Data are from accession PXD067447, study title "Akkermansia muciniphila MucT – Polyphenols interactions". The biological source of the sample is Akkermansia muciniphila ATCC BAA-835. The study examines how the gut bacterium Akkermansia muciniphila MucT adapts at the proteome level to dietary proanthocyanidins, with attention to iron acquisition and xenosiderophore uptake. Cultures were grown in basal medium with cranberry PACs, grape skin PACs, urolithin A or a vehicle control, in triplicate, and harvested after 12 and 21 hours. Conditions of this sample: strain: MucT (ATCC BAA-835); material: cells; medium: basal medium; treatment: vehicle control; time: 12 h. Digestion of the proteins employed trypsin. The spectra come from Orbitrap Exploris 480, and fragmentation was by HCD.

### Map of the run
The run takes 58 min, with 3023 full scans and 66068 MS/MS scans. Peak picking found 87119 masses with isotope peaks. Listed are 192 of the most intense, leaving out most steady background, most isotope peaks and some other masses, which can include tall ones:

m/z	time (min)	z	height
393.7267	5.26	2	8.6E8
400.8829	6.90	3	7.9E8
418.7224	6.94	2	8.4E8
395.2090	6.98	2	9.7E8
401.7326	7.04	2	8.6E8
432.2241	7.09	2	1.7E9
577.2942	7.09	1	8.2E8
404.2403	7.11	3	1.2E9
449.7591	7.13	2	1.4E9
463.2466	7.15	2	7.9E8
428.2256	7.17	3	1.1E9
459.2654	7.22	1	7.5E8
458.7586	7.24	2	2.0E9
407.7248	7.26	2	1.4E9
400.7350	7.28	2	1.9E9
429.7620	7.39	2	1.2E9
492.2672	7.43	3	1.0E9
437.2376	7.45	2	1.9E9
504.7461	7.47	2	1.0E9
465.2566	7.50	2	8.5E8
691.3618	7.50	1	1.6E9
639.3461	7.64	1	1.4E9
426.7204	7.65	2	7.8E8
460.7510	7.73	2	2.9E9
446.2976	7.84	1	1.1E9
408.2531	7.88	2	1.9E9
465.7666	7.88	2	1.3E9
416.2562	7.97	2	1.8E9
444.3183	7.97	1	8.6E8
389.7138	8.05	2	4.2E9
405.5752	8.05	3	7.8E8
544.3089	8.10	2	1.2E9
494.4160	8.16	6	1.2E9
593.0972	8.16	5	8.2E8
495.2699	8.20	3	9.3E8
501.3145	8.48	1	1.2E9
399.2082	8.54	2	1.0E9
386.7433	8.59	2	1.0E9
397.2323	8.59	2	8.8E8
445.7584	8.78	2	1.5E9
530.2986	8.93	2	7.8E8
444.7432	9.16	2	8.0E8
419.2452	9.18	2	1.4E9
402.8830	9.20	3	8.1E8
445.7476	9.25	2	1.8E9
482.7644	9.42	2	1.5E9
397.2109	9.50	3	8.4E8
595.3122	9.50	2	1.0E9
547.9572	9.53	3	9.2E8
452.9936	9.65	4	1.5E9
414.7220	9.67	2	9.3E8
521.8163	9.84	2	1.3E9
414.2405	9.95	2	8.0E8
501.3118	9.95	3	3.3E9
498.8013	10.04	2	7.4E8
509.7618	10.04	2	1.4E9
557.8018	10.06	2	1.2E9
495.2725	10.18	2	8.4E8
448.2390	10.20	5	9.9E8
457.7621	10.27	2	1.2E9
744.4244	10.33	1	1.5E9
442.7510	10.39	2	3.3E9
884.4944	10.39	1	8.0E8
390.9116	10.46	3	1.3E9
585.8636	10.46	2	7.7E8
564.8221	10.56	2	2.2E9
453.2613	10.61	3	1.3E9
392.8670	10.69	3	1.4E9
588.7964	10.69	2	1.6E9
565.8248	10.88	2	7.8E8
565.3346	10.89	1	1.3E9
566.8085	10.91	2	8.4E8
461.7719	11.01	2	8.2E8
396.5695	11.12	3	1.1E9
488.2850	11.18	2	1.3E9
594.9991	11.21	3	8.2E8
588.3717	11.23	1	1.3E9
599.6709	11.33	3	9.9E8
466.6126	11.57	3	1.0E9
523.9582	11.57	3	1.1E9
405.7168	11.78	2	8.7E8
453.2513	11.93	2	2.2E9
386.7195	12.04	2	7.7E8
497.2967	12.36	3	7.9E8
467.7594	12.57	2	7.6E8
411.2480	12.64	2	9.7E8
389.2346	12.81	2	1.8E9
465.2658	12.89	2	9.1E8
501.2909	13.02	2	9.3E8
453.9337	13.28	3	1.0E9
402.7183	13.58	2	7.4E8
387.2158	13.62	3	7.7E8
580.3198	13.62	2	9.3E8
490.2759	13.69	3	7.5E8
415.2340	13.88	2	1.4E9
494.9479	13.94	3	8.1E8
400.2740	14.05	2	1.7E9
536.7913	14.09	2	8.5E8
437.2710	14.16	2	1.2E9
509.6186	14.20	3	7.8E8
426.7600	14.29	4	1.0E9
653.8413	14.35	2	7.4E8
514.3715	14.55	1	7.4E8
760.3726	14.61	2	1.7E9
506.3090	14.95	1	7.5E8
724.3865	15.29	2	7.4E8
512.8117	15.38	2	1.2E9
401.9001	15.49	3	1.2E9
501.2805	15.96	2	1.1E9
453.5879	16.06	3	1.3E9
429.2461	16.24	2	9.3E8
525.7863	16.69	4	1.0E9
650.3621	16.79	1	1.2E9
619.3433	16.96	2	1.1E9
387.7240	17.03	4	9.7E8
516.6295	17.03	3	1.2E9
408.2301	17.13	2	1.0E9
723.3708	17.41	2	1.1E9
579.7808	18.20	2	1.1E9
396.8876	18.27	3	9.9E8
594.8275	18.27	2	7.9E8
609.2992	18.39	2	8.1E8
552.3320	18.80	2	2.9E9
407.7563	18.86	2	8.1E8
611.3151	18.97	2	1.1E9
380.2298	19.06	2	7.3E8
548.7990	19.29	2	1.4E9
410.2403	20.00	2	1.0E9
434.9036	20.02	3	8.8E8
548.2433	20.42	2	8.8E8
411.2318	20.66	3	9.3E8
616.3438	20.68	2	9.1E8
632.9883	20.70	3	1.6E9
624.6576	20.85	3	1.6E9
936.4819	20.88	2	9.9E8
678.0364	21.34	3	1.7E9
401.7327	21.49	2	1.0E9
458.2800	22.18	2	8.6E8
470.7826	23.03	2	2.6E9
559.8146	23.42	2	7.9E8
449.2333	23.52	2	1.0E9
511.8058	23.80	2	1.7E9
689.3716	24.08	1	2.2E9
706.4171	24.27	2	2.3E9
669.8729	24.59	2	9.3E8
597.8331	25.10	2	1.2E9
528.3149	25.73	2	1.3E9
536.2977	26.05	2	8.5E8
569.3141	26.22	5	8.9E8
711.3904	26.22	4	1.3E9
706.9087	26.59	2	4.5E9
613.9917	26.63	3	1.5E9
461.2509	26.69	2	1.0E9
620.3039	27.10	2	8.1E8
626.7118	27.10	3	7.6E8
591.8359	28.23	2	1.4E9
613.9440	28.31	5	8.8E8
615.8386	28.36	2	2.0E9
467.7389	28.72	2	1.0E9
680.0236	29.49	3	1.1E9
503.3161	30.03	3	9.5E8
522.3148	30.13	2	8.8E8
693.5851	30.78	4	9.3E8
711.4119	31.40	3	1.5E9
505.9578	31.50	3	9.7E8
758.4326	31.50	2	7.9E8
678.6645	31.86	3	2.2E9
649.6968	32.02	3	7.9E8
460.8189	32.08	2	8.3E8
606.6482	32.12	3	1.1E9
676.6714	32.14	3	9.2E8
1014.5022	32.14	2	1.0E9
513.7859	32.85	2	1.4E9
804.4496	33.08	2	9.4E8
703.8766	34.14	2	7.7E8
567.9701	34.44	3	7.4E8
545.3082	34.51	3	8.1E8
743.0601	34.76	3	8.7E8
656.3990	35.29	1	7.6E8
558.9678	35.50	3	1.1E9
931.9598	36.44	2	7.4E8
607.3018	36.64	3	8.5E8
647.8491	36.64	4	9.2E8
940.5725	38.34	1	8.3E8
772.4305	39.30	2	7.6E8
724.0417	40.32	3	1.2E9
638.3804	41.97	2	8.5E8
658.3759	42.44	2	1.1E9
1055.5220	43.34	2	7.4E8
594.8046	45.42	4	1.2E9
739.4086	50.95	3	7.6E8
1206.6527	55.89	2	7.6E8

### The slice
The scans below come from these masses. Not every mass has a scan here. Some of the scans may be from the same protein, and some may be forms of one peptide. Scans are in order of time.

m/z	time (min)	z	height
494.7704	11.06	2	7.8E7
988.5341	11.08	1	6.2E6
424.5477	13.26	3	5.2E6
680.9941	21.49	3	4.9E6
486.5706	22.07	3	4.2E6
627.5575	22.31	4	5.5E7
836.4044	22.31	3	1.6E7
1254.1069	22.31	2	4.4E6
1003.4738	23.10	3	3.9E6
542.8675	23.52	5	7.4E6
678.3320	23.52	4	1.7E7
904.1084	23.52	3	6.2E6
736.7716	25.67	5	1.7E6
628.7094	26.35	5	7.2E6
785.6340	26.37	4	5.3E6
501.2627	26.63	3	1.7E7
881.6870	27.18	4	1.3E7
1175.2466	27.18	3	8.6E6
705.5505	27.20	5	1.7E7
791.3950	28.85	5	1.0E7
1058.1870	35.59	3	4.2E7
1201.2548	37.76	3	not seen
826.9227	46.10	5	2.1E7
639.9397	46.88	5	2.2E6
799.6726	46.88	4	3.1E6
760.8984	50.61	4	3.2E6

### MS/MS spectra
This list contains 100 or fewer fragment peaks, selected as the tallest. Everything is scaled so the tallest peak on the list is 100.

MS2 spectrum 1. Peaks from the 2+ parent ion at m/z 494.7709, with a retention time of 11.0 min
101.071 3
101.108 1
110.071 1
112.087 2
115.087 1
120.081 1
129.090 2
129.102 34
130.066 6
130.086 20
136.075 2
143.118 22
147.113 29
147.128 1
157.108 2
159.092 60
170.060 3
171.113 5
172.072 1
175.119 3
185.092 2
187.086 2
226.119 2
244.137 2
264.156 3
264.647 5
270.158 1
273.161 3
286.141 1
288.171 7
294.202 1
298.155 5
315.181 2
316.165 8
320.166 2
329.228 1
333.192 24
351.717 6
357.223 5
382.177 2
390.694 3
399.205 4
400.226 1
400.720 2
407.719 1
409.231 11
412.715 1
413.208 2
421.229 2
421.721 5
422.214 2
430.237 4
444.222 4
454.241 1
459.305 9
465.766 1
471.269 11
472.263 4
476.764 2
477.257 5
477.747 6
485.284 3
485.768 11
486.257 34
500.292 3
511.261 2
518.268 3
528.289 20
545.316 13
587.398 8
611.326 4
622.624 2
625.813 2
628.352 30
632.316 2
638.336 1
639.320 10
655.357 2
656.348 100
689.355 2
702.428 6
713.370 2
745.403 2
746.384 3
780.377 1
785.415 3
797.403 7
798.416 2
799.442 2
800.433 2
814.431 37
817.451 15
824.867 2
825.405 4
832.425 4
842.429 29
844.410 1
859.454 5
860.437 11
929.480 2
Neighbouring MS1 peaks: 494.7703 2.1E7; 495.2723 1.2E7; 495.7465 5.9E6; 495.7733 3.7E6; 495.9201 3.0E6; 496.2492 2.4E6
Peak labels:
y1	147.113
y2	333.192
y4	518.268
y5	632.316
y6	745.403
y7	832.425
b2	244.137
b3	357.223
b4	471.269
b5	528.289
b5^2	264.647
b6	656.348
b7	842.429
b7^2	421.721
y1-H2O	129.102
y1-NH3	130.086
y2-H2O	315.181
y2-NH3	316.165
y3-NH3	444.222
y7-H2O	814.431
y7-H2O^2	407.719
b4-NH3	454.241
b5-NH3	511.261
b6-H2O	638.336
b6-NH3	639.320
b6-NH3^2	320.166
b7-NH3	825.405
b7-H2O^2	412.715
b7-NH3^2	413.208
a3	329.228
a5	500.292
a6	628.352
prec-H2O^2	485.768
prec-NH3^2	486.257
NG internal	172.072
imm Q	101.071
imm K	101.108
imm R-NH3	112.087
imm W	159.092
Candidate sequences:
  RSLNGQWK: very high
Protein: beta-galactosidase (Amuc_0824, B2UQC2)

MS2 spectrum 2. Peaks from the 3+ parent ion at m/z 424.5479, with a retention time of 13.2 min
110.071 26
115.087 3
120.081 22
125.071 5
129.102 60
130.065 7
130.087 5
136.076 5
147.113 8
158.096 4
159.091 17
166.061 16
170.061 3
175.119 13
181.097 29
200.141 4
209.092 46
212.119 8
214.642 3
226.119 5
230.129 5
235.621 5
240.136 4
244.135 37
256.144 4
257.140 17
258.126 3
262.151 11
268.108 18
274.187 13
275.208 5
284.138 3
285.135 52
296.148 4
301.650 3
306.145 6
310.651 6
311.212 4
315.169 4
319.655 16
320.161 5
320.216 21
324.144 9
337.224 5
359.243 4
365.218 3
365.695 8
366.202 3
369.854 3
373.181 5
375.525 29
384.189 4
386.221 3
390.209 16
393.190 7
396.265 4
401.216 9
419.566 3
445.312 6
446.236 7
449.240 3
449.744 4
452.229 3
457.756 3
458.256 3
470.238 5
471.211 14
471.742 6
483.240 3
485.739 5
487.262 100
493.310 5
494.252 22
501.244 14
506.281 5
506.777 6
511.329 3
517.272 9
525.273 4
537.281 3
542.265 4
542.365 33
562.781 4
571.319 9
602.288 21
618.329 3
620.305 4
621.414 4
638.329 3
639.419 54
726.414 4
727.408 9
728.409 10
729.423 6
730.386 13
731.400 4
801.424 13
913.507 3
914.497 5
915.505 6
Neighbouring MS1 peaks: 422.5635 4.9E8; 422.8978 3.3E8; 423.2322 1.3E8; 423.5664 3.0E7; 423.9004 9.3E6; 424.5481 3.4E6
Peak labels:
y1	175.119
y2	262.151
y3	390.209
y4	487.262
y4^2	244.135
y5	602.288
y5^2	301.650
y6	730.386
y6^2	365.695
y7	801.424
y7^2	401.216
y8^2	494.252
y9^2	562.781
y9^3	375.525
b2	285.135
b3	471.211
b6^2	393.190
y3-NH3	373.181
y4-NH3	470.238
y4-NH3^2	235.621
y8-NH3^2	485.739
b6-H2O^2	384.189
a2	257.140
PQ internal	226.119
WA-CO internal	230.129
WA internal	258.126
HW-CO internal	296.148
HW internal	324.144
WAK internal	386.221
WAKD internal	501.244
imm H	110.071
imm F	120.081
imm W	159.091
Candidate sequences:
  FHWAKDPQSR: very high
Protein: beta-galactosidase (Amuc_0824, B2UQC2)

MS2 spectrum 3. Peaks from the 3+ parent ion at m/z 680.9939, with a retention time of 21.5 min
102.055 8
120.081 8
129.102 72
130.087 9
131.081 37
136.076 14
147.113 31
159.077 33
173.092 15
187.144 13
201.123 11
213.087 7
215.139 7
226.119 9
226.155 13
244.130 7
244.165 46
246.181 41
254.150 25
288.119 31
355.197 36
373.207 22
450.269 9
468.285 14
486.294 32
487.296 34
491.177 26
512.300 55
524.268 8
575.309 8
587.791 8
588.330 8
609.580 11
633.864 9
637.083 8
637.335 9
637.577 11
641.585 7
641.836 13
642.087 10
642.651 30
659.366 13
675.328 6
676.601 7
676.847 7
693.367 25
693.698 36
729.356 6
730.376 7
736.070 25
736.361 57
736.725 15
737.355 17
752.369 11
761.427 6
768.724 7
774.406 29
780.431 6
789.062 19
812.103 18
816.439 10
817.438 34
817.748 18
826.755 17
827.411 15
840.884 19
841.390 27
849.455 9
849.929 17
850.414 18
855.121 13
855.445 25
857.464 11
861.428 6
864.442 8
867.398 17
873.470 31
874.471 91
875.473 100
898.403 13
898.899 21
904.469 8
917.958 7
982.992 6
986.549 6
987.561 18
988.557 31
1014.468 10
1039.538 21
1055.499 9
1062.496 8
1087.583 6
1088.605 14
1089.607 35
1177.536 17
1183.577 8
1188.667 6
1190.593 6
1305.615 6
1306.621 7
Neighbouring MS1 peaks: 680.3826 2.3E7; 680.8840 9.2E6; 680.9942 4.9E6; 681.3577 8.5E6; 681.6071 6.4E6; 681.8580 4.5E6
Peak labels:
y1	147.113
y2	246.181
y4	524.268
y6	736.361
y7	864.442
y9^2	587.791
y12^2	729.356
y16^3	642.651
b2	213.087
b7	752.369
b8	867.398
b9	1014.468
b10	1177.536
b11	1305.615
b14^2	840.884
b15^2	898.403
y1-H2O	129.102
y1-NH3	130.087
prec-NH3^3	675.328
imm F	120.081
imm Y	136.076
b14^2 iso1	841.390
b15^2 iso1	898.899
b11 iso1	1306.621
Candidate sequences:
  DPQSRPADFYKPDYDVK: very high
Protein: beta-galactosidase (Amuc_0824, B2UQC2)
Looks chimeric with: ATVTIGGTATPIEK/2 at m/z 679.88, with b2 173.092, b4 373.207, b5 486.294, b10 873.470, y10 986.549

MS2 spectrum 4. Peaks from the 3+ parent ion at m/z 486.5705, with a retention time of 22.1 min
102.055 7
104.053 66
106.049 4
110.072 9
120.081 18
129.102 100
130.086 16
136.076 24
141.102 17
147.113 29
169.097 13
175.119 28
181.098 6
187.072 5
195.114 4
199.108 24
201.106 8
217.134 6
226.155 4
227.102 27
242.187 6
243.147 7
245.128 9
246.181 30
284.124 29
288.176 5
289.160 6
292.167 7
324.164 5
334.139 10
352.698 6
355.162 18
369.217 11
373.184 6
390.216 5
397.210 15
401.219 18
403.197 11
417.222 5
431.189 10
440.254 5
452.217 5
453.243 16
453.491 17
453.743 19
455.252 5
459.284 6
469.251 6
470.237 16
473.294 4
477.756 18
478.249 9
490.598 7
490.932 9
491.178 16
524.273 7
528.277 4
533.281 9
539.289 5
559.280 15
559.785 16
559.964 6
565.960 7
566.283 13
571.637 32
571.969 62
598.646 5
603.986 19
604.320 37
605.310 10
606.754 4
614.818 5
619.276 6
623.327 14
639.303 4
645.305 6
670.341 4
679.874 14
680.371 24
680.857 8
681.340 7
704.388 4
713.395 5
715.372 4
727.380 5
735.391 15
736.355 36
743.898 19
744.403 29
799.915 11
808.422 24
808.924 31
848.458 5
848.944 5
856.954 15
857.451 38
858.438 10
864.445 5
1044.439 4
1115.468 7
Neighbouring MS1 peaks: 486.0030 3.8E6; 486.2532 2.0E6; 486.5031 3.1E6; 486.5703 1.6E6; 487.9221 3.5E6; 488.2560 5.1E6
Against scan 3, this peptide measures about 583.27 Da lighter. The peaks in common include that scan's y1, y2, y4, y6 and y7. Shifted by that mass: scan 3's b7 to 169.097 (b2 here), b8 to 284.124 (b3 here), b9 to 431.189 (b4 here).
Peak labels:
y1	147.113
y2	246.181
y4	524.273
y5	639.303
y6	736.355
y7	864.445
y10^2	645.305
b2	169.097
b3	284.124
b4	431.189
y1-H2O	129.102
y1-NH3	130.086
a2	141.102
a4	403.197
imm F	120.081
imm Y	136.076
Candidate sequences:
  PADFYKPDYDVK: very high
Protein: beta-galactosidase (Amuc_0824, B2UQC2)

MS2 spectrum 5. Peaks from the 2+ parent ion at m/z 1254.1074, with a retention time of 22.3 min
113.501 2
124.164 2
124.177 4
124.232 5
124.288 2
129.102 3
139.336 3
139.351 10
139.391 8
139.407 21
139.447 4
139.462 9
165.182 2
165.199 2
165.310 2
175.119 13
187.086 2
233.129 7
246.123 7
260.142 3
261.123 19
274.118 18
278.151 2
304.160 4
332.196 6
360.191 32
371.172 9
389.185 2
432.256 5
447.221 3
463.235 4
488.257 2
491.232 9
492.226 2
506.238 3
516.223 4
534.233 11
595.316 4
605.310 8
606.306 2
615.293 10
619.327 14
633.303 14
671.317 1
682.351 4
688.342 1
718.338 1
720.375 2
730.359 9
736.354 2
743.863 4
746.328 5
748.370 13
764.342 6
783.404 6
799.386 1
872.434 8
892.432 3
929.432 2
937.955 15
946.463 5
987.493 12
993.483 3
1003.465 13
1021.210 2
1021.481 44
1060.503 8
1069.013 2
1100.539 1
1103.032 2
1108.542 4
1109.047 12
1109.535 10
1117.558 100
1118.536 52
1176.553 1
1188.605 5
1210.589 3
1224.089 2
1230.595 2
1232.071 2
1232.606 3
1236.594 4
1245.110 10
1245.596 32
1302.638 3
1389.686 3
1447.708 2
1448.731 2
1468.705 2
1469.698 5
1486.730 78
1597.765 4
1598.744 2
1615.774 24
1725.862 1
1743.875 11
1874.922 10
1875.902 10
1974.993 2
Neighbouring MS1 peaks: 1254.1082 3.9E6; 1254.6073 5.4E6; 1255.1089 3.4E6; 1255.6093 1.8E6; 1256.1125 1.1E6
Peak labels:
y1	175.119
y2	304.160
y3	432.256
y4	595.316
y5	682.351
y6	783.404
y7	946.463
y8	1060.503
y9	1188.605
y10	1302.638
y11	1389.686
y12	1486.730
y12^2	743.863
y13	1615.774
y14	1743.875
y14^2	872.434
y15	1874.922
y15^2	937.955
y16^2	987.493
y17^2	1069.013
y18^2	1117.558
y19^2	1210.589
b2	274.118
b3	371.172
b4	534.233
b5	633.303
b6	764.342
b7	892.432
b8	1021.481
b9	1118.536
b12	1447.708
y7-NH3	929.432
y12-H2O	1468.705
y12-NH3	1469.698
y13-H2O	1597.765
y13-NH3	1598.744
y13-H2O^2	799.386
y14-H2O	1725.862
y18-H2O^2	1108.542
y18-NH3^2	1109.047
b4-H2O	516.223
b5-H2O	615.293
b6-H2O	746.328
b8-H2O	1003.465
b9-H2O	1100.539
a2	246.123
a4	506.238
a5	605.310
a6	736.354
a8	993.483
prec-H2O^2	1245.110
prec-NH3^2	1245.596
PY-CO internal	233.129
MK internal	260.142
PY internal	261.123
PYV internal	360.191
MKE internal	389.185
VMKE internal	488.257
PYVM internal	491.232
PYVMK internal	619.327
PYVMKE internal	748.370
Candidate sequences:
  SWPYVMKEPSNKNYTSYKER: very high
Protein: beta-galactosidase (Amuc_0824, B2UQC2)

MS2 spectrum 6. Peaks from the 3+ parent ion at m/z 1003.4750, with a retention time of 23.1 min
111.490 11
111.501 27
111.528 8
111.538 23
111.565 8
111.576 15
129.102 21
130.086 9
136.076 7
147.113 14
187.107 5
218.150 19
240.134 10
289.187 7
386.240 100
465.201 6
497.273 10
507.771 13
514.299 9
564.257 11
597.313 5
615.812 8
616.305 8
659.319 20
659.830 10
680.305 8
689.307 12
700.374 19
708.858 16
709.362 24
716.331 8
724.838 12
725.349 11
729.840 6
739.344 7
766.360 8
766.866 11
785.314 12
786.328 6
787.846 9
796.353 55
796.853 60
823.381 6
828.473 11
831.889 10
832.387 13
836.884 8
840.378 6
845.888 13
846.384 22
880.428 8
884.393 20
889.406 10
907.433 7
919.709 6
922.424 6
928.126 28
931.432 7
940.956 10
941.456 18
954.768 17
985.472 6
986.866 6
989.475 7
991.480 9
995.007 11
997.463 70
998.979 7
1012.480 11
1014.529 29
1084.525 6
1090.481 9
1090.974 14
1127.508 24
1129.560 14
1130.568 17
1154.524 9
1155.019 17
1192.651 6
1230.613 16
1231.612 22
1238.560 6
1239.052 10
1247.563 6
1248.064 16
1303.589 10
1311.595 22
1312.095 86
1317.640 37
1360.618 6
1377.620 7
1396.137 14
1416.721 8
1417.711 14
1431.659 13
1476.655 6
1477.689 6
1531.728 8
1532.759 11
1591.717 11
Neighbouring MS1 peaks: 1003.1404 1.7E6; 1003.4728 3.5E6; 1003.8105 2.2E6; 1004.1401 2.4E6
Peak labels:
y1	147.113
y2	218.150
y3	289.187
y4	386.240
y5	514.299
y6	700.374
y7	828.473
y9	1014.529
y9^2	507.771
y10	1129.560
y11	1230.613
y11^2	615.812
y12	1317.640
y12^2	659.319
y13	1416.721
y13^2	708.858
b15^2	796.853
b21^2	1090.974
b22^2	1155.019
b23^2	1248.064
b24^2	1312.095
b25^2	1360.618
b26^2	1396.137
b27^2	1431.659
y1-H2O	129.102
y1-NH3	130.086
y5-NH3	497.273
b18-H2O^2	931.432
b23-H2O^2	1239.052
b24-NH3^2	1303.589
prec-H2O^3	997.463
SV internal	187.107
PAA internal	240.134
imm Y	136.076
y13^2 iso1	709.362
y10 iso1	1130.568
y11 iso1	1231.612
Candidate sequences:
  QDGSGNGRVKDYSVEVSTDGEKWQPAAK: high
Protein: a variant or close relative of beta-galactosidase (Amuc_0824, B2UQC2)

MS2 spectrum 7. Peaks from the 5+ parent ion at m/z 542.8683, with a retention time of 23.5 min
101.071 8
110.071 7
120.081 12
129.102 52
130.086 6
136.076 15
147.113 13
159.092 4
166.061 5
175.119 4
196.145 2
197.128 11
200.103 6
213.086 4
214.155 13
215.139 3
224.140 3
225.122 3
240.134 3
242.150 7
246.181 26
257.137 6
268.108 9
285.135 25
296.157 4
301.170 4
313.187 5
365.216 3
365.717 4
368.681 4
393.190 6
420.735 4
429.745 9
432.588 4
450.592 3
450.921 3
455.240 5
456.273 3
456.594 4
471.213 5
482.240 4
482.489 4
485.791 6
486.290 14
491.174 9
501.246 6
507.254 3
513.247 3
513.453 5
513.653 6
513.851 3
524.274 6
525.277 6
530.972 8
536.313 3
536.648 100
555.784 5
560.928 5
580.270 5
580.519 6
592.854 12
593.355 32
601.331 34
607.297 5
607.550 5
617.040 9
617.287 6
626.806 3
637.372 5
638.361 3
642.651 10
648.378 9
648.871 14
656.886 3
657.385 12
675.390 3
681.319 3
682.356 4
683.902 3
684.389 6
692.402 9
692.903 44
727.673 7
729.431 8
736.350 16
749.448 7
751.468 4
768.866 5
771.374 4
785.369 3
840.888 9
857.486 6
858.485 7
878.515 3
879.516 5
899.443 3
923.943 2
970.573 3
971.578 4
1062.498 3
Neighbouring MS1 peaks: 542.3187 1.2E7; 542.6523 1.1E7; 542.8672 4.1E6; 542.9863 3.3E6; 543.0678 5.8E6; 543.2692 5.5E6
Compared with scan 3, the neutral mass is about 669.35 Da heavier. The peaks in common include that scan's y1, y2, y4, y6 and y16^3.
Peak labels:
y1	147.113
y2	246.181
y4	524.274
y6	736.350
y6^2	368.681
y16^3	642.651
y21^5	513.453
b2	285.135
b3	471.213
b6	785.369
b6^2	393.190
b13^2	768.866
b15^2	923.943
y1-H2O	129.102
y1-NH3	130.086
a2	257.137
PDYD internal	491.174
WAKD internal	501.246
imm Q	101.071
imm H	110.071
imm F	120.081
imm Y	136.076
imm W	159.092
y21^5 iso1	513.653
y21^5 iso2	513.851
Candidate sequences:
  FHWAKDPQSRPADFYKPDYDVK: high
Protein: beta-galactosidase (Amuc_0824, B2UQC2)
Looks chimeric with: QLAQTLLQKPETVR/3 at m/z 542.32, with y1 175.119, b2 242.150, b3 313.187, y5 601.331, y7 857.486, y8 970.573

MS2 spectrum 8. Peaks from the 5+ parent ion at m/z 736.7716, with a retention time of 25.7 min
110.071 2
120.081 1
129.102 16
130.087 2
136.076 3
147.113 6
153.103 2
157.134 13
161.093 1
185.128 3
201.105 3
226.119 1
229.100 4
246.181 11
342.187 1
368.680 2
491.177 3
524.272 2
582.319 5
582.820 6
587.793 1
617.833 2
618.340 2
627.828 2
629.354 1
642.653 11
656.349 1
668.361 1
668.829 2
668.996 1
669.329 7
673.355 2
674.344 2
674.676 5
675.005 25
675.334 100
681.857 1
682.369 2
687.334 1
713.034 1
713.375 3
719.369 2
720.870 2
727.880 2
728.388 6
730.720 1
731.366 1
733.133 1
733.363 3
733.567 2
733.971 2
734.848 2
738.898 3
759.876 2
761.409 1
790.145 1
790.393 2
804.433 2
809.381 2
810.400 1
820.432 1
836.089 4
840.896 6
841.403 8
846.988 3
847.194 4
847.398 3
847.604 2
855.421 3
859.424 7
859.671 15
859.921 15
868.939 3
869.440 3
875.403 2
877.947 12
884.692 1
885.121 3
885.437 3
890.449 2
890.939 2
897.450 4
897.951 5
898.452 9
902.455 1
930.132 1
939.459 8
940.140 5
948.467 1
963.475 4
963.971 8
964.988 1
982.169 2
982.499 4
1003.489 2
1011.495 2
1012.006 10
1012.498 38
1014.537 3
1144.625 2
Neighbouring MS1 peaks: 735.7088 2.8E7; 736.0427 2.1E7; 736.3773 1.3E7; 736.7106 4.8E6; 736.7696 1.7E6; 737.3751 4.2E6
Against scan 7, this peptide measures about 969.52 Da heavier. Shared peaks include that scan's y1, y2, y4, y6^2 and y16^3. Moved by the same mass, divided by the ion's charge: that scan's b6^2 to 877.947 (b14^2 here).
Peak labels:
y1	147.113
y2	246.181
y4	524.272
y6^2	368.680
y9^2	587.793
y16^2	963.475
y16^3	642.653
b6	656.349
b10^2	627.828
b11^2	720.870
b13^2	820.432
b14^2	877.947
b21^3	836.089
b23^3	939.459
b24^3	982.169
y1-H2O	129.102
y1-NH3	130.087
b14-H2O^2	868.939
b14-NH3^2	869.440
prec-NH3^5	733.363
imm H	110.071
imm F	120.081
imm Y	136.076
prec-NH3^5 iso1	733.567
y16^2 iso1	963.971
b24^3 iso1	982.499
Candidate sequences:
  RSLNGQWKFHWAKDPQSRPADFYKPDYDVK: high
Protein: beta-galactosidase (Amuc_0824, B2UQC2)

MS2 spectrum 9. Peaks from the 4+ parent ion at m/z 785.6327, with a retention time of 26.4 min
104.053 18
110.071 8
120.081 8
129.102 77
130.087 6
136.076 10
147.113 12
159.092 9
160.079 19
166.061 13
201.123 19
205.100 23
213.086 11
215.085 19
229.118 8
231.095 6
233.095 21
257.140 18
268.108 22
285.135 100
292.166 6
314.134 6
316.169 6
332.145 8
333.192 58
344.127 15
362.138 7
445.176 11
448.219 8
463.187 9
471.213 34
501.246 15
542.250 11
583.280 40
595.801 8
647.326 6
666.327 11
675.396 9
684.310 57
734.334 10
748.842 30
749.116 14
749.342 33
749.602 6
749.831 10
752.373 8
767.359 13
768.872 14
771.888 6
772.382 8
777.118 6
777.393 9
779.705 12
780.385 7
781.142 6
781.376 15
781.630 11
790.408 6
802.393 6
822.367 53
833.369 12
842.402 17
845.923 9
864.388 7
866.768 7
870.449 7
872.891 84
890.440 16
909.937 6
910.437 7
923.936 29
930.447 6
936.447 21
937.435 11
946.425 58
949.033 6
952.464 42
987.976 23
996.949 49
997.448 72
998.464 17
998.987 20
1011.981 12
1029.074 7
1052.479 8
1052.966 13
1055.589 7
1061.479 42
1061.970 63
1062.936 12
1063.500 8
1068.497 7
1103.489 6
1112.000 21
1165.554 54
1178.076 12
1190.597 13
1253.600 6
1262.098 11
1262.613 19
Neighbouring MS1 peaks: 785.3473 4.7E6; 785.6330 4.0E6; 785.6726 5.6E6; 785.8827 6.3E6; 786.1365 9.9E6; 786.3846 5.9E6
Against scan 7, this peptide measures about 429.20 Da heavier. Shared peaks include that scan's b2, b3, b13^2, b15^2 and y1. Moved by the same mass, divided by the ion's charge: that scan's y6 to 1165.554 (y9 here), y6^2 to 583.280 (y9^2 here).
Peak labels:
y1	147.113
y2	333.192
y3	448.219
y6	790.408
y8	1068.497
y9	1165.554
y9^2	583.280
y10^2	647.326
y12^2	802.393
y19^2	1178.076
y21^3	866.768
y22^3	890.440
y23^3	952.464
b2	285.135
b3	471.213
b4	542.250
b13^2	768.872
b14^2	842.402
b15^2	923.936
b16^2	987.976
b23^3	936.447
b24^3	998.464
y1-H2O	129.102
y1-NH3	130.087
y2-NH3	316.169
b6-H2O	767.359
a2	257.140
prec-NH3^4	781.376
WAKD internal	501.246
imm H	110.071
imm F	120.081
imm Y	136.076
imm W	159.092
prec-NH3^4 iso1	781.630
Candidate sequences:
  FHWAKDPQSRPADFYKPDYDVKDWK: very high
Protein: beta-galactosidase (Amuc_0824, B2UQC2)

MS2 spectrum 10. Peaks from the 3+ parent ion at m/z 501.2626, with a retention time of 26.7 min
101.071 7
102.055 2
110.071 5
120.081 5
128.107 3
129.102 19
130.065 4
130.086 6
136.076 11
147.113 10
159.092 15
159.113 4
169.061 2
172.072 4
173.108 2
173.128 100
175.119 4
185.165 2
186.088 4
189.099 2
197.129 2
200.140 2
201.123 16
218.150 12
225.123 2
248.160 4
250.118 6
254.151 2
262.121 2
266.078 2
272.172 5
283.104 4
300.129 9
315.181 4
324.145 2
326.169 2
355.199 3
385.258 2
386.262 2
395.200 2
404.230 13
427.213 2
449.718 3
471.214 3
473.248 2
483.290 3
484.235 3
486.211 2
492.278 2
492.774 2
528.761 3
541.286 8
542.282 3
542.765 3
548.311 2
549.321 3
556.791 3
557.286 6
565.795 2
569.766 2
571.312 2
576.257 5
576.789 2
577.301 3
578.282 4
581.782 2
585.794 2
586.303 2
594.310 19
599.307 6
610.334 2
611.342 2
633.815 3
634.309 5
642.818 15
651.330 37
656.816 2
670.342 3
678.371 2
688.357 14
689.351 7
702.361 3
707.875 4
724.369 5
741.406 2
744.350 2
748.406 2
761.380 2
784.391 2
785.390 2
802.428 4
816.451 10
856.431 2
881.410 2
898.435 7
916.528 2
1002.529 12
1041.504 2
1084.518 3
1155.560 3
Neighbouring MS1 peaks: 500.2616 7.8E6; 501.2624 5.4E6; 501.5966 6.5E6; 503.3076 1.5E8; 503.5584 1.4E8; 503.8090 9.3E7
Peak labels:
y1	147.113
y2	218.150
y3	404.230
y4	541.286
y5	688.357
y6	816.451
y7	1002.529
y8^2	565.795
y9^2	594.310
y10^2	651.330
y11^2	707.875
b2	201.123
b10^2	642.818
y1-H2O	129.102
y1-NH3	130.086
y2-H2O	200.140
y8-NH3^2	557.286
y9-NH3^2	585.794
b10-H2O^2	633.815
b10-NH3^2	634.309
a2	173.128
NG internal	172.072
GQ internal	186.088
NGQ internal	300.129
WK internal	315.181
HW internal	324.145
FHW internal	471.214
NGQW internal	486.211
WKFH internal	599.307
imm Q	101.071
imm H	110.071
imm F	120.081
imm W	159.092
Candidate sequences:
  SLNGQWKFHWAK: very high
Protein: beta-galactosidase (Amuc_0824, B2UQC2)

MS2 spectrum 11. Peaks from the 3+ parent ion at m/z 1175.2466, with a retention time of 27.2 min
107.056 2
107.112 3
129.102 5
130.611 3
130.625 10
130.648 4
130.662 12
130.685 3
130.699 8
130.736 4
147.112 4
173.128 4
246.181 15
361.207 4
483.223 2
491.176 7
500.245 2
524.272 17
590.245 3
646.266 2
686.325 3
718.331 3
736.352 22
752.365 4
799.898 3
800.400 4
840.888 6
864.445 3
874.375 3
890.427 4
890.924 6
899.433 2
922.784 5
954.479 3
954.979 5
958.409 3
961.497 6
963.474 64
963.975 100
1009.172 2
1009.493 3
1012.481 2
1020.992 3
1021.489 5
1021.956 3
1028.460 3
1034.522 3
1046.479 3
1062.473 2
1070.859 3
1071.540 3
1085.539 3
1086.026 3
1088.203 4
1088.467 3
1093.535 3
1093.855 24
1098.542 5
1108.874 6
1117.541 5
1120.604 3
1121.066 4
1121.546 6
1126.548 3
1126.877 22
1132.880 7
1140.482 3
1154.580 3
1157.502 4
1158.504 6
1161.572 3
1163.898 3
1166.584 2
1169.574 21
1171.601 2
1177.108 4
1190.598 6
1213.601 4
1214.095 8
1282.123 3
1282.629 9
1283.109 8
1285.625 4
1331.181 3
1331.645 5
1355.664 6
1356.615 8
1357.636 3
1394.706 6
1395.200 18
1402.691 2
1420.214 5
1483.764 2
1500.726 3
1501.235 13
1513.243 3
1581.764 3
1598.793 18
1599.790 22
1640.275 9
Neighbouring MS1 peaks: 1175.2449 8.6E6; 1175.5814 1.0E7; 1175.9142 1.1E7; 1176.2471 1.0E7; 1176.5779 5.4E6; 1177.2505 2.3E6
Relative to scan 8, the neutral mass is about 156.10 Da lighter. Shared peaks include scan 8's y1, y2, y4 and y16^2. Shifted by that mass, divided by the ion's charge: scan 8's b6 to 500.245 (b5 here), b14^2 to 799.898 (b13^2 here).
Peak labels:
y1	147.112
y2	246.181
y3	361.207
y4	524.272
y6	736.352
y7	864.445
y16^2	963.474
y17^2	1020.992
y20^2	1213.601
y21^2	1282.123
b5	500.245
b6	686.325
b8	961.497
b9	1098.542
b11	1355.664
b12	1483.764
b13	1598.793
b13^2	799.898
b23^2	1394.706
b25^2	1500.726
y1-H2O	129.102
y6-H2O	718.331
y8-H2O	1009.493
y16-H2O^2	954.479
y16-NH3^2	954.979
y17-NH3^2	1012.481
b5-NH3	483.223
b13-NH3	1581.764
b20-H2O^2	1166.584
a2	173.128
prec-NH3^3	1169.574
PDYD internal	491.176
PDYDV internal	590.245
b13^2 iso1	800.400
y16^2 iso1	963.975
y17^2 iso1	1021.489
y20^2 iso1	1214.095
y21^2 iso1	1282.629
b23^2 iso1	1395.200
b13 iso1	1599.790
Candidate sequences:
  SLNGQWKFHWAKDPQSRPADFYKPDYDVK: high
Protein: beta-galactosidase (Amuc_0824, B2UQC2)

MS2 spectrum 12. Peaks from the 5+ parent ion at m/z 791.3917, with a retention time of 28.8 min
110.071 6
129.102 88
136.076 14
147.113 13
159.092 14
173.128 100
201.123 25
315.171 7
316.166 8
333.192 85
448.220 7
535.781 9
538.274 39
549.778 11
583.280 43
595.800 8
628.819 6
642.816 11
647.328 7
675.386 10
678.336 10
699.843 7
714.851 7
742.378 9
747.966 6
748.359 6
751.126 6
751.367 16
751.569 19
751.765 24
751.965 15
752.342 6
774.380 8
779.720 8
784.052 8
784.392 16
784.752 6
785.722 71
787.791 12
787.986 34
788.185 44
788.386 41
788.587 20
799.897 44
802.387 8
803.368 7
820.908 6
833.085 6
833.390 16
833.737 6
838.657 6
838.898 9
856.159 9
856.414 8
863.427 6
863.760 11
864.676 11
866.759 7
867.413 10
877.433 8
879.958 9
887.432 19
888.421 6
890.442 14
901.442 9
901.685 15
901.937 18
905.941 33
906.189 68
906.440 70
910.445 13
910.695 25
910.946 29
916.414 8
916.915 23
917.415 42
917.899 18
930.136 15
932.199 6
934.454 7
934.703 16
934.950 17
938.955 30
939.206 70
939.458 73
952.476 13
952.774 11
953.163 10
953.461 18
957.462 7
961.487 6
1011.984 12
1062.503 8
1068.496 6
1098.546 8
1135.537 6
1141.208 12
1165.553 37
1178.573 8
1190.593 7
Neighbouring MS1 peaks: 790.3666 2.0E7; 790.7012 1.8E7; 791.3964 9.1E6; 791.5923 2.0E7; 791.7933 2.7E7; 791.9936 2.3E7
Relative to scan 11, this peptide measures about 429.20 Da heavier. Shared peaks include that scan's b8, b9, b13^2 and y1. Shifted by that mass: that scan's y2 to 675.386 (y5 here), y4 to 953.461 (y7 here), y6 to 1165.553 (y9 here).
Peak labels:
y1	147.113
y2	333.192
y3	448.220
y5	675.386
y7	953.461
y8	1068.496
y9	1165.553
y9^2	583.280
y10^2	647.328
y12^2	802.387
y19^3	785.722
y21^3	866.759
y22^3	890.442
y23^3	952.476
y30^5	751.367
b2	201.123
b3	315.171
b8	961.487
b9	1098.546
b9^2	549.778
b10^2	642.816
b11^2	678.336
b12^2	742.378
b13^2	799.897
b20^3	784.052
b21^3	833.085
b22^3	887.432
b23^3	930.136
y1-H2O	129.102
y2-NH3	316.166
y15-H2O^2	934.950
a2	173.128
prec-H2O^5	787.791
prec-NH3^5	787.986
imm H	110.071
imm Y	136.076
imm W	159.092
y30^5 iso1	751.569
y30^5 iso2	751.765
y30^5 iso3	751.965
b20^3 iso1	784.392
prec-NH3^5 iso1	788.185
prec-NH3^5 iso2	788.386
prec-NH3^5 iso3	788.587
Candidate sequences:
  SLNGQWKFHWAKDPQSRPADFYKPDYDVKDWK: very high
Protein: beta-galactosidase (Amuc_0824, B2UQC2)

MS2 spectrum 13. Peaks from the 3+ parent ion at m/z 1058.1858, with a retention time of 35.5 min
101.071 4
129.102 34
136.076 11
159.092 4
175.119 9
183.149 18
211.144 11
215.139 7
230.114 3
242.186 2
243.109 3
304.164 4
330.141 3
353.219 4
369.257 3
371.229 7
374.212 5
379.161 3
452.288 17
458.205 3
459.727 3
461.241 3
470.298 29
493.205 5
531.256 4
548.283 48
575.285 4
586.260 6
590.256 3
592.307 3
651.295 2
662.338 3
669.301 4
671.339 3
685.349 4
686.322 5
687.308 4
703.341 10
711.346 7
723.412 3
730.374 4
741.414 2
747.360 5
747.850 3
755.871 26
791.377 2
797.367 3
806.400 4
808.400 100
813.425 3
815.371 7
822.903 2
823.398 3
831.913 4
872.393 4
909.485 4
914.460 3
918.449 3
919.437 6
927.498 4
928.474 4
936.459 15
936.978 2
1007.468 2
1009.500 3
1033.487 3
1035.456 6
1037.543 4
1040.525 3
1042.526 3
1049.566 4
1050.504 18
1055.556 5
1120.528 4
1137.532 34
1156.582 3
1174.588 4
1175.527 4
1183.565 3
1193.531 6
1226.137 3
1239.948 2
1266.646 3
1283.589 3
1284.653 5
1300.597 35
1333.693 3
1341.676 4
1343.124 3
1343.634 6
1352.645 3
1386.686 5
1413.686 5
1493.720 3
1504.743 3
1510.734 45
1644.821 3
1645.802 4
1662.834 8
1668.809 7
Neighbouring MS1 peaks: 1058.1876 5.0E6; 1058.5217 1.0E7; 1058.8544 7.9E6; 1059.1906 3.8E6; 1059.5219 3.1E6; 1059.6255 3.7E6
Peak labels:
y1	175.119
y2	304.164
y4	548.283
y5	711.346
y6	808.400
y7	936.459
y8	1050.504
y9	1137.532
y10	1300.597
y11	1413.686
y12	1510.734
y12^2	755.871
y13^2	806.400
y14	1668.809
b3	371.229
b4	470.298
b7	741.414
b8	927.498
b9	1055.556
b11	1284.653
b12	1341.676
b12^2	671.339
b13	1504.743
b15	1662.834
b15^2	831.913
b17^2	936.978
y4-NH3	531.256
y6-NH3	791.377
y7-H2O	918.449
y7-NH3	919.437
y7-H2O^2	459.727
y8-NH3	1033.487
y12-NH3	1493.720
y12-NH3^2	747.360
y23-H2O^2	1343.124
b3-H2O	353.219
b4-H2O	452.288
b7-H2O	723.412
b8-H2O	909.485
b9-H2O	1037.543
b11-H2O	1266.646
b12-H2O^2	662.338
b15-H2O	1644.821
b15-NH3	1645.802
b15-H2O^2	822.903
b15-NH3^2	823.398
b17-NH3^2	928.474
b18-H2O^2	1009.500
b24-H2O^2	1352.645
a2	215.139
PI-CO internal	183.149
PI internal	211.144
QT internal	230.114
IK internal	242.186
NQ internal	243.109
SNQ internal	330.141
GYGT internal	379.161
PSSW internal	458.205
PIYS internal	461.241
YSNQ internal	493.205
PIYSN internal	575.285
PSSWQ internal	586.260
PSSWQT internal	687.308
PIYSNQ internal	703.341
imm Q	101.071
imm Y	136.076
imm W	159.092
y23-H2O^2 iso1	1343.634
Candidate sequences:
  EIKVPSSWQTQGYGTPIYSNQPYPFER: very high
Protein: beta-galactosidase (Amuc_0824, B2UQC2)

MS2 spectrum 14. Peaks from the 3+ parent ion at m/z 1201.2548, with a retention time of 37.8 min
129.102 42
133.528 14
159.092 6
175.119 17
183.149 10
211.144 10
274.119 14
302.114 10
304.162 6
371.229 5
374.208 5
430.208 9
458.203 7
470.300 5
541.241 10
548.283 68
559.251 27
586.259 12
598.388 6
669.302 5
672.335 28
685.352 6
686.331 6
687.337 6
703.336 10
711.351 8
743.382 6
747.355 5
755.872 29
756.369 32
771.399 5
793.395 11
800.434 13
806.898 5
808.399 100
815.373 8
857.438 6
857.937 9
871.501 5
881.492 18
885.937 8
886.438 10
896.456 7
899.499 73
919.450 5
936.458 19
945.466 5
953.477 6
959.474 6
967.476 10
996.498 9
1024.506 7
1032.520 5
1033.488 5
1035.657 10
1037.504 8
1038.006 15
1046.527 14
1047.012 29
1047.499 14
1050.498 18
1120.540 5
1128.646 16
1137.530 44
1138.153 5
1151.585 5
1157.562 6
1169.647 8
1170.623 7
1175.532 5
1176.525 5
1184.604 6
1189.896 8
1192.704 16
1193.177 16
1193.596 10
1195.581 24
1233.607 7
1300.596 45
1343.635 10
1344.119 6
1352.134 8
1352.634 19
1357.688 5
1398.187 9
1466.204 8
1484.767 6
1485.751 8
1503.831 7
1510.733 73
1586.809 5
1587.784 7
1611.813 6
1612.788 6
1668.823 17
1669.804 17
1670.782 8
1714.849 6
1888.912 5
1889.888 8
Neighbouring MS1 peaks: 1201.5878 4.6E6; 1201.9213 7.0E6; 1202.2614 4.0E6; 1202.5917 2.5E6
Compared with scan 13, this peptide measures about 429.21 Da heavier. The peaks in common include that scan's y6, y7, y8, y9, y10, y12, y12^2 and y14. Shifted by that mass, divided by the ion's charge: scan 13's b3 to 800.434 (b6 here), b4 to 899.499 (b7 here), b7 to 1170.623 (b10 here), b9 to 1484.767 (b12 here), b12^2 to 885.937 (b15^2 here).
Peak labels:
y1	175.119
y2	304.162
y4	548.283
y5	711.351
y6	808.399
y7	936.458
y8	1050.498
y9	1137.530
y10	1300.596
y12	1510.733
y12^2	755.872
y14	1668.823
y16	1888.912
y23^2	1352.134
b2	302.114
b3	430.208
b4	559.251
b5	672.335
b6	800.434
b7	899.499
b10	1170.623
b12	1484.767
b13^2	793.395
b14^2	857.438
b15^2	885.937
b16^2	967.476
b18^2	1046.527
b20^2	1151.585
y8-NH3	1033.488
y12-NH3^2	747.355
y23-NH3^2	1343.635
b4-H2O	541.241
b7-H2O	881.492
b18-H2O^2	1037.504
b18-NH3^2	1038.006
a2	274.119
a7	871.501
prec-NH3^3	1195.581
PI-CO internal	183.149
PI internal	211.144
KEI internal	371.229
PIY internal	374.208
PSSW internal	458.203
EIKV internal	470.300
PSSWQ internal	586.259
imm W	159.092
y12^2 iso1	756.369
b14^2 iso1	857.937
b15^2 iso1	886.438
y23^2 iso1	1352.634
Candidate sequences:
  DWKEIKVPSSWQTQGYGTPIYSNQPYPFER: very high
Protein: beta-galactosidase (Amuc_0824, B2UQC2)

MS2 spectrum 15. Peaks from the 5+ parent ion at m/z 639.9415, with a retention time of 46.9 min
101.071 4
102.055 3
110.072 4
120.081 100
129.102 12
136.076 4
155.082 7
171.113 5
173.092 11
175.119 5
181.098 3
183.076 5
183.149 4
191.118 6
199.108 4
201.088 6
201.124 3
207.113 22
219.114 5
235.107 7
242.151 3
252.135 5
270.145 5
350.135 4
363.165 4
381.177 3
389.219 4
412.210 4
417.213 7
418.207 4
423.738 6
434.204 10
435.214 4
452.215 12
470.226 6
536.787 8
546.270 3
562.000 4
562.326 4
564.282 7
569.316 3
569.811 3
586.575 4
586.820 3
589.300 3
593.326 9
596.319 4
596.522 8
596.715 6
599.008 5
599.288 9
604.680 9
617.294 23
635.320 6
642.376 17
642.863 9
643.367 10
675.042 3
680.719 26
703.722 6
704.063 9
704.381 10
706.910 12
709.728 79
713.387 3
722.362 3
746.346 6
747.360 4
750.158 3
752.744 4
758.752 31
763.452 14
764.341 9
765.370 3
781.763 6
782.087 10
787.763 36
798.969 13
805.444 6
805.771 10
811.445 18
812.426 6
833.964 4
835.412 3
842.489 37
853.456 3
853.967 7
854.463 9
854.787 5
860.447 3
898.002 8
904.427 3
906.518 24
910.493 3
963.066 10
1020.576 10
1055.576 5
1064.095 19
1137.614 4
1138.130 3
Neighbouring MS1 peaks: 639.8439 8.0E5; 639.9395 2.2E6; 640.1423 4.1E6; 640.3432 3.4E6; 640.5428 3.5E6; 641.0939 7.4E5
Peak labels:
y1	175.119
y6^2	423.738
y8^2	536.787
y9^2	593.326
y10^2	642.863
y11^2	706.910
y12^2	763.452
y13^2	798.969
y14^2	842.489
y14^3	562.000
y15^2	906.518
y15^3	604.680
y16^2	963.066
y16^3	642.376
y17^2	1020.576
y17^3	680.719
y18^2	1064.095
y18^3	709.728
y19^2	1137.614
y19^3	758.752
y20^3	787.763
y21^3	811.445
b2	201.088
b5	470.226
b6	617.294
b8	835.412
y14-NH3^2	833.964
y15-NH3^2	898.002
y18-NH3^2	1055.576
b2-H2O	183.076
b4-H2O	381.177
b5-H2O	452.215
b6-H2O	599.288
b7-H2O	746.346
b9-H2O	904.427
a1	102.055
a2	173.092
a3	270.145
a6	589.300
PT-CO internal	171.113
PT-H2O internal	181.098
AF-CO internal	191.118
PT internal	199.108
SF-CO internal	207.113
AF internal	219.114
SF internal	235.107
LQ internal	242.151
FSD internal	350.135
PTAF internal	417.213
PTAFF internal	564.282
PTAFFA internal	635.320
imm Q	101.071
imm F	120.081
y10^2 iso1	643.367
Candidate sequences:
  EAPTAFFASFSDLQSALKVLPENSKWRR: very high
Protein: beta-galactosidase (Amuc_0824, B2UQC2)

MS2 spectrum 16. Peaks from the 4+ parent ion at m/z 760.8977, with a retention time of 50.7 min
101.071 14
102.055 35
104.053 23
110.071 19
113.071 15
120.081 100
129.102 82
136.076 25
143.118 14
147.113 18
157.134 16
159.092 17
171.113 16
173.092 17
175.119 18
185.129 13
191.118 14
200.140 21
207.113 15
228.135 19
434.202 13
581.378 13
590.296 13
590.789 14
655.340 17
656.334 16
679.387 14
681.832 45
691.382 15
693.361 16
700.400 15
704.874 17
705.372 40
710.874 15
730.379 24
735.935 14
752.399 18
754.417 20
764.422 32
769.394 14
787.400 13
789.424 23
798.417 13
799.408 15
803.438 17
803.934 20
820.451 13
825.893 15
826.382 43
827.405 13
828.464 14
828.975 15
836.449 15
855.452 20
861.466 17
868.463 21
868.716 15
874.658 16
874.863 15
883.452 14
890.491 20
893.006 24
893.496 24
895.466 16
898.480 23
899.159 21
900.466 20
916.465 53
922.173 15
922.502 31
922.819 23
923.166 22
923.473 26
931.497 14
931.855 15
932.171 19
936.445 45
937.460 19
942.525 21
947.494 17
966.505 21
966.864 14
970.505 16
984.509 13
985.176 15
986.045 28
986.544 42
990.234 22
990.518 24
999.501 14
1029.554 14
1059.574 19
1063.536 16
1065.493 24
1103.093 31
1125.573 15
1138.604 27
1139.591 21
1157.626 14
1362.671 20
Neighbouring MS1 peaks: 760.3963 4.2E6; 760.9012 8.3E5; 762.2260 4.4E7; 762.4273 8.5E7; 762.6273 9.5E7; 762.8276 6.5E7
Peak labels:
y1	175.119
y7	916.465
y8	1029.554
y13^2	764.422
y14^2	828.464
y16^2	942.525
y17^2	986.045
y18^2	1059.574
y19^2	1103.093
y20^2	1138.604
a1	102.055
a2	173.092
imm Q	101.071
imm F	120.081
imm W	159.092
y17^2 iso1	986.544
Candidate sequences:
  EAPTAFFASFSDLQSALKVLPENSKWR with an M+1 precursor: high
Protein: beta-galactosidase (Amuc_0824, B2UQC2)

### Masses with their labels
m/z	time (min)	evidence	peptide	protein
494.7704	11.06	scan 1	RSLNGQWK	beta-galactosidase (B2UQC2)
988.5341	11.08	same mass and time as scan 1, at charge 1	RSLNGQWK	beta-galactosidase (B2UQC2)
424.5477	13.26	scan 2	FHWAKDPQSR	beta-galactosidase (B2UQC2)
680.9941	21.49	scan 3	DPQSRPADFYKPDYDVK	beta-galactosidase (B2UQC2)
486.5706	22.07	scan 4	PADFYKPDYDVK	beta-galactosidase (B2UQC2)
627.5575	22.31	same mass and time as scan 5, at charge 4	SWPYVMKEPSNKNYTSYKER	beta-galactosidase (B2UQC2)
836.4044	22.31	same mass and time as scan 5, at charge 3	SWPYVMKEPSNKNYTSYKER	beta-galactosidase (B2UQC2)
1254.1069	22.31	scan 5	SWPYVMKEPSNKNYTSYKER	beta-galactosidase (B2UQC2)
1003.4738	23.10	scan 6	QDGSGNGRVKDYSVEVSTDGEKWQPAAK	a variant or close relative of beta-galactosidase (B2UQC2)
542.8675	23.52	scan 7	FHWAKDPQSRPADFYKPDYDVK	beta-galactosidase (B2UQC2)
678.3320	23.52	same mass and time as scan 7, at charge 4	FHWAKDPQSRPADFYKPDYDVK	beta-galactosidase (B2UQC2)
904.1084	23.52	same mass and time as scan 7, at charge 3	FHWAKDPQSRPADFYKPDYDVK	beta-galactosidase (B2UQC2)
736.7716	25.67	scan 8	RSLNGQWKFHWAKDPQSRPADFYKPDYDVK	beta-galactosidase (B2UQC2)
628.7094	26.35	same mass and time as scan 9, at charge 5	FHWAKDPQSRPADFYKPDYDVKDWK	beta-galactosidase (B2UQC2)
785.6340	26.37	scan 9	FHWAKDPQSRPADFYKPDYDVKDWK	beta-galactosidase (B2UQC2)
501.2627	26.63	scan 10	SLNGQWKFHWAK	beta-galactosidase (B2UQC2)
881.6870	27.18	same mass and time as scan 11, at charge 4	SLNGQWKFHWAKDPQSRPADFYKPDYDVK	beta-galactosidase (B2UQC2)
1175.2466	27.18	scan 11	SLNGQWKFHWAKDPQSRPADFYKPDYDVK	beta-galactosidase (B2UQC2)
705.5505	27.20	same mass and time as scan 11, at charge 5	SLNGQWKFHWAKDPQSRPADFYKPDYDVK	beta-galactosidase (B2UQC2)
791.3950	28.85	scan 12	SLNGQWKFHWAKDPQSRPADFYKPDYDVKDWK	beta-galactosidase (B2UQC2)
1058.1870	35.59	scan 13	EIKVPSSWQTQGYGTPIYSNQPYPFER	beta-galactosidase (B2UQC2)
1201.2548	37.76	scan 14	DWKEIKVPSSWQTQGYGTPIYSNQPYPFER	beta-galactosidase (B2UQC2)
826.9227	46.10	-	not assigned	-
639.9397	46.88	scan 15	EAPTAFFASFSDLQSALKVLPENSKWRR	beta-galactosidase (B2UQC2)
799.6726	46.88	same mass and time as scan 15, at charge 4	EAPTAFFASFSDLQSALKVLPENSKWRR	beta-galactosidase (B2UQC2)
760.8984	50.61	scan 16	EAPTAFFASFSDLQSALKVLPENSKWR with an M+1 precursor	beta-galactosidase (B2UQC2)

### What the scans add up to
- Scans 1, 2, 3, 4, 5, 6, 7, 8, 9, 10, 11, 12, 13, 14, 15 and 16: 16 peptides of beta-galactosidase (Amuc_0824, B2UQC2) or of its close relatives.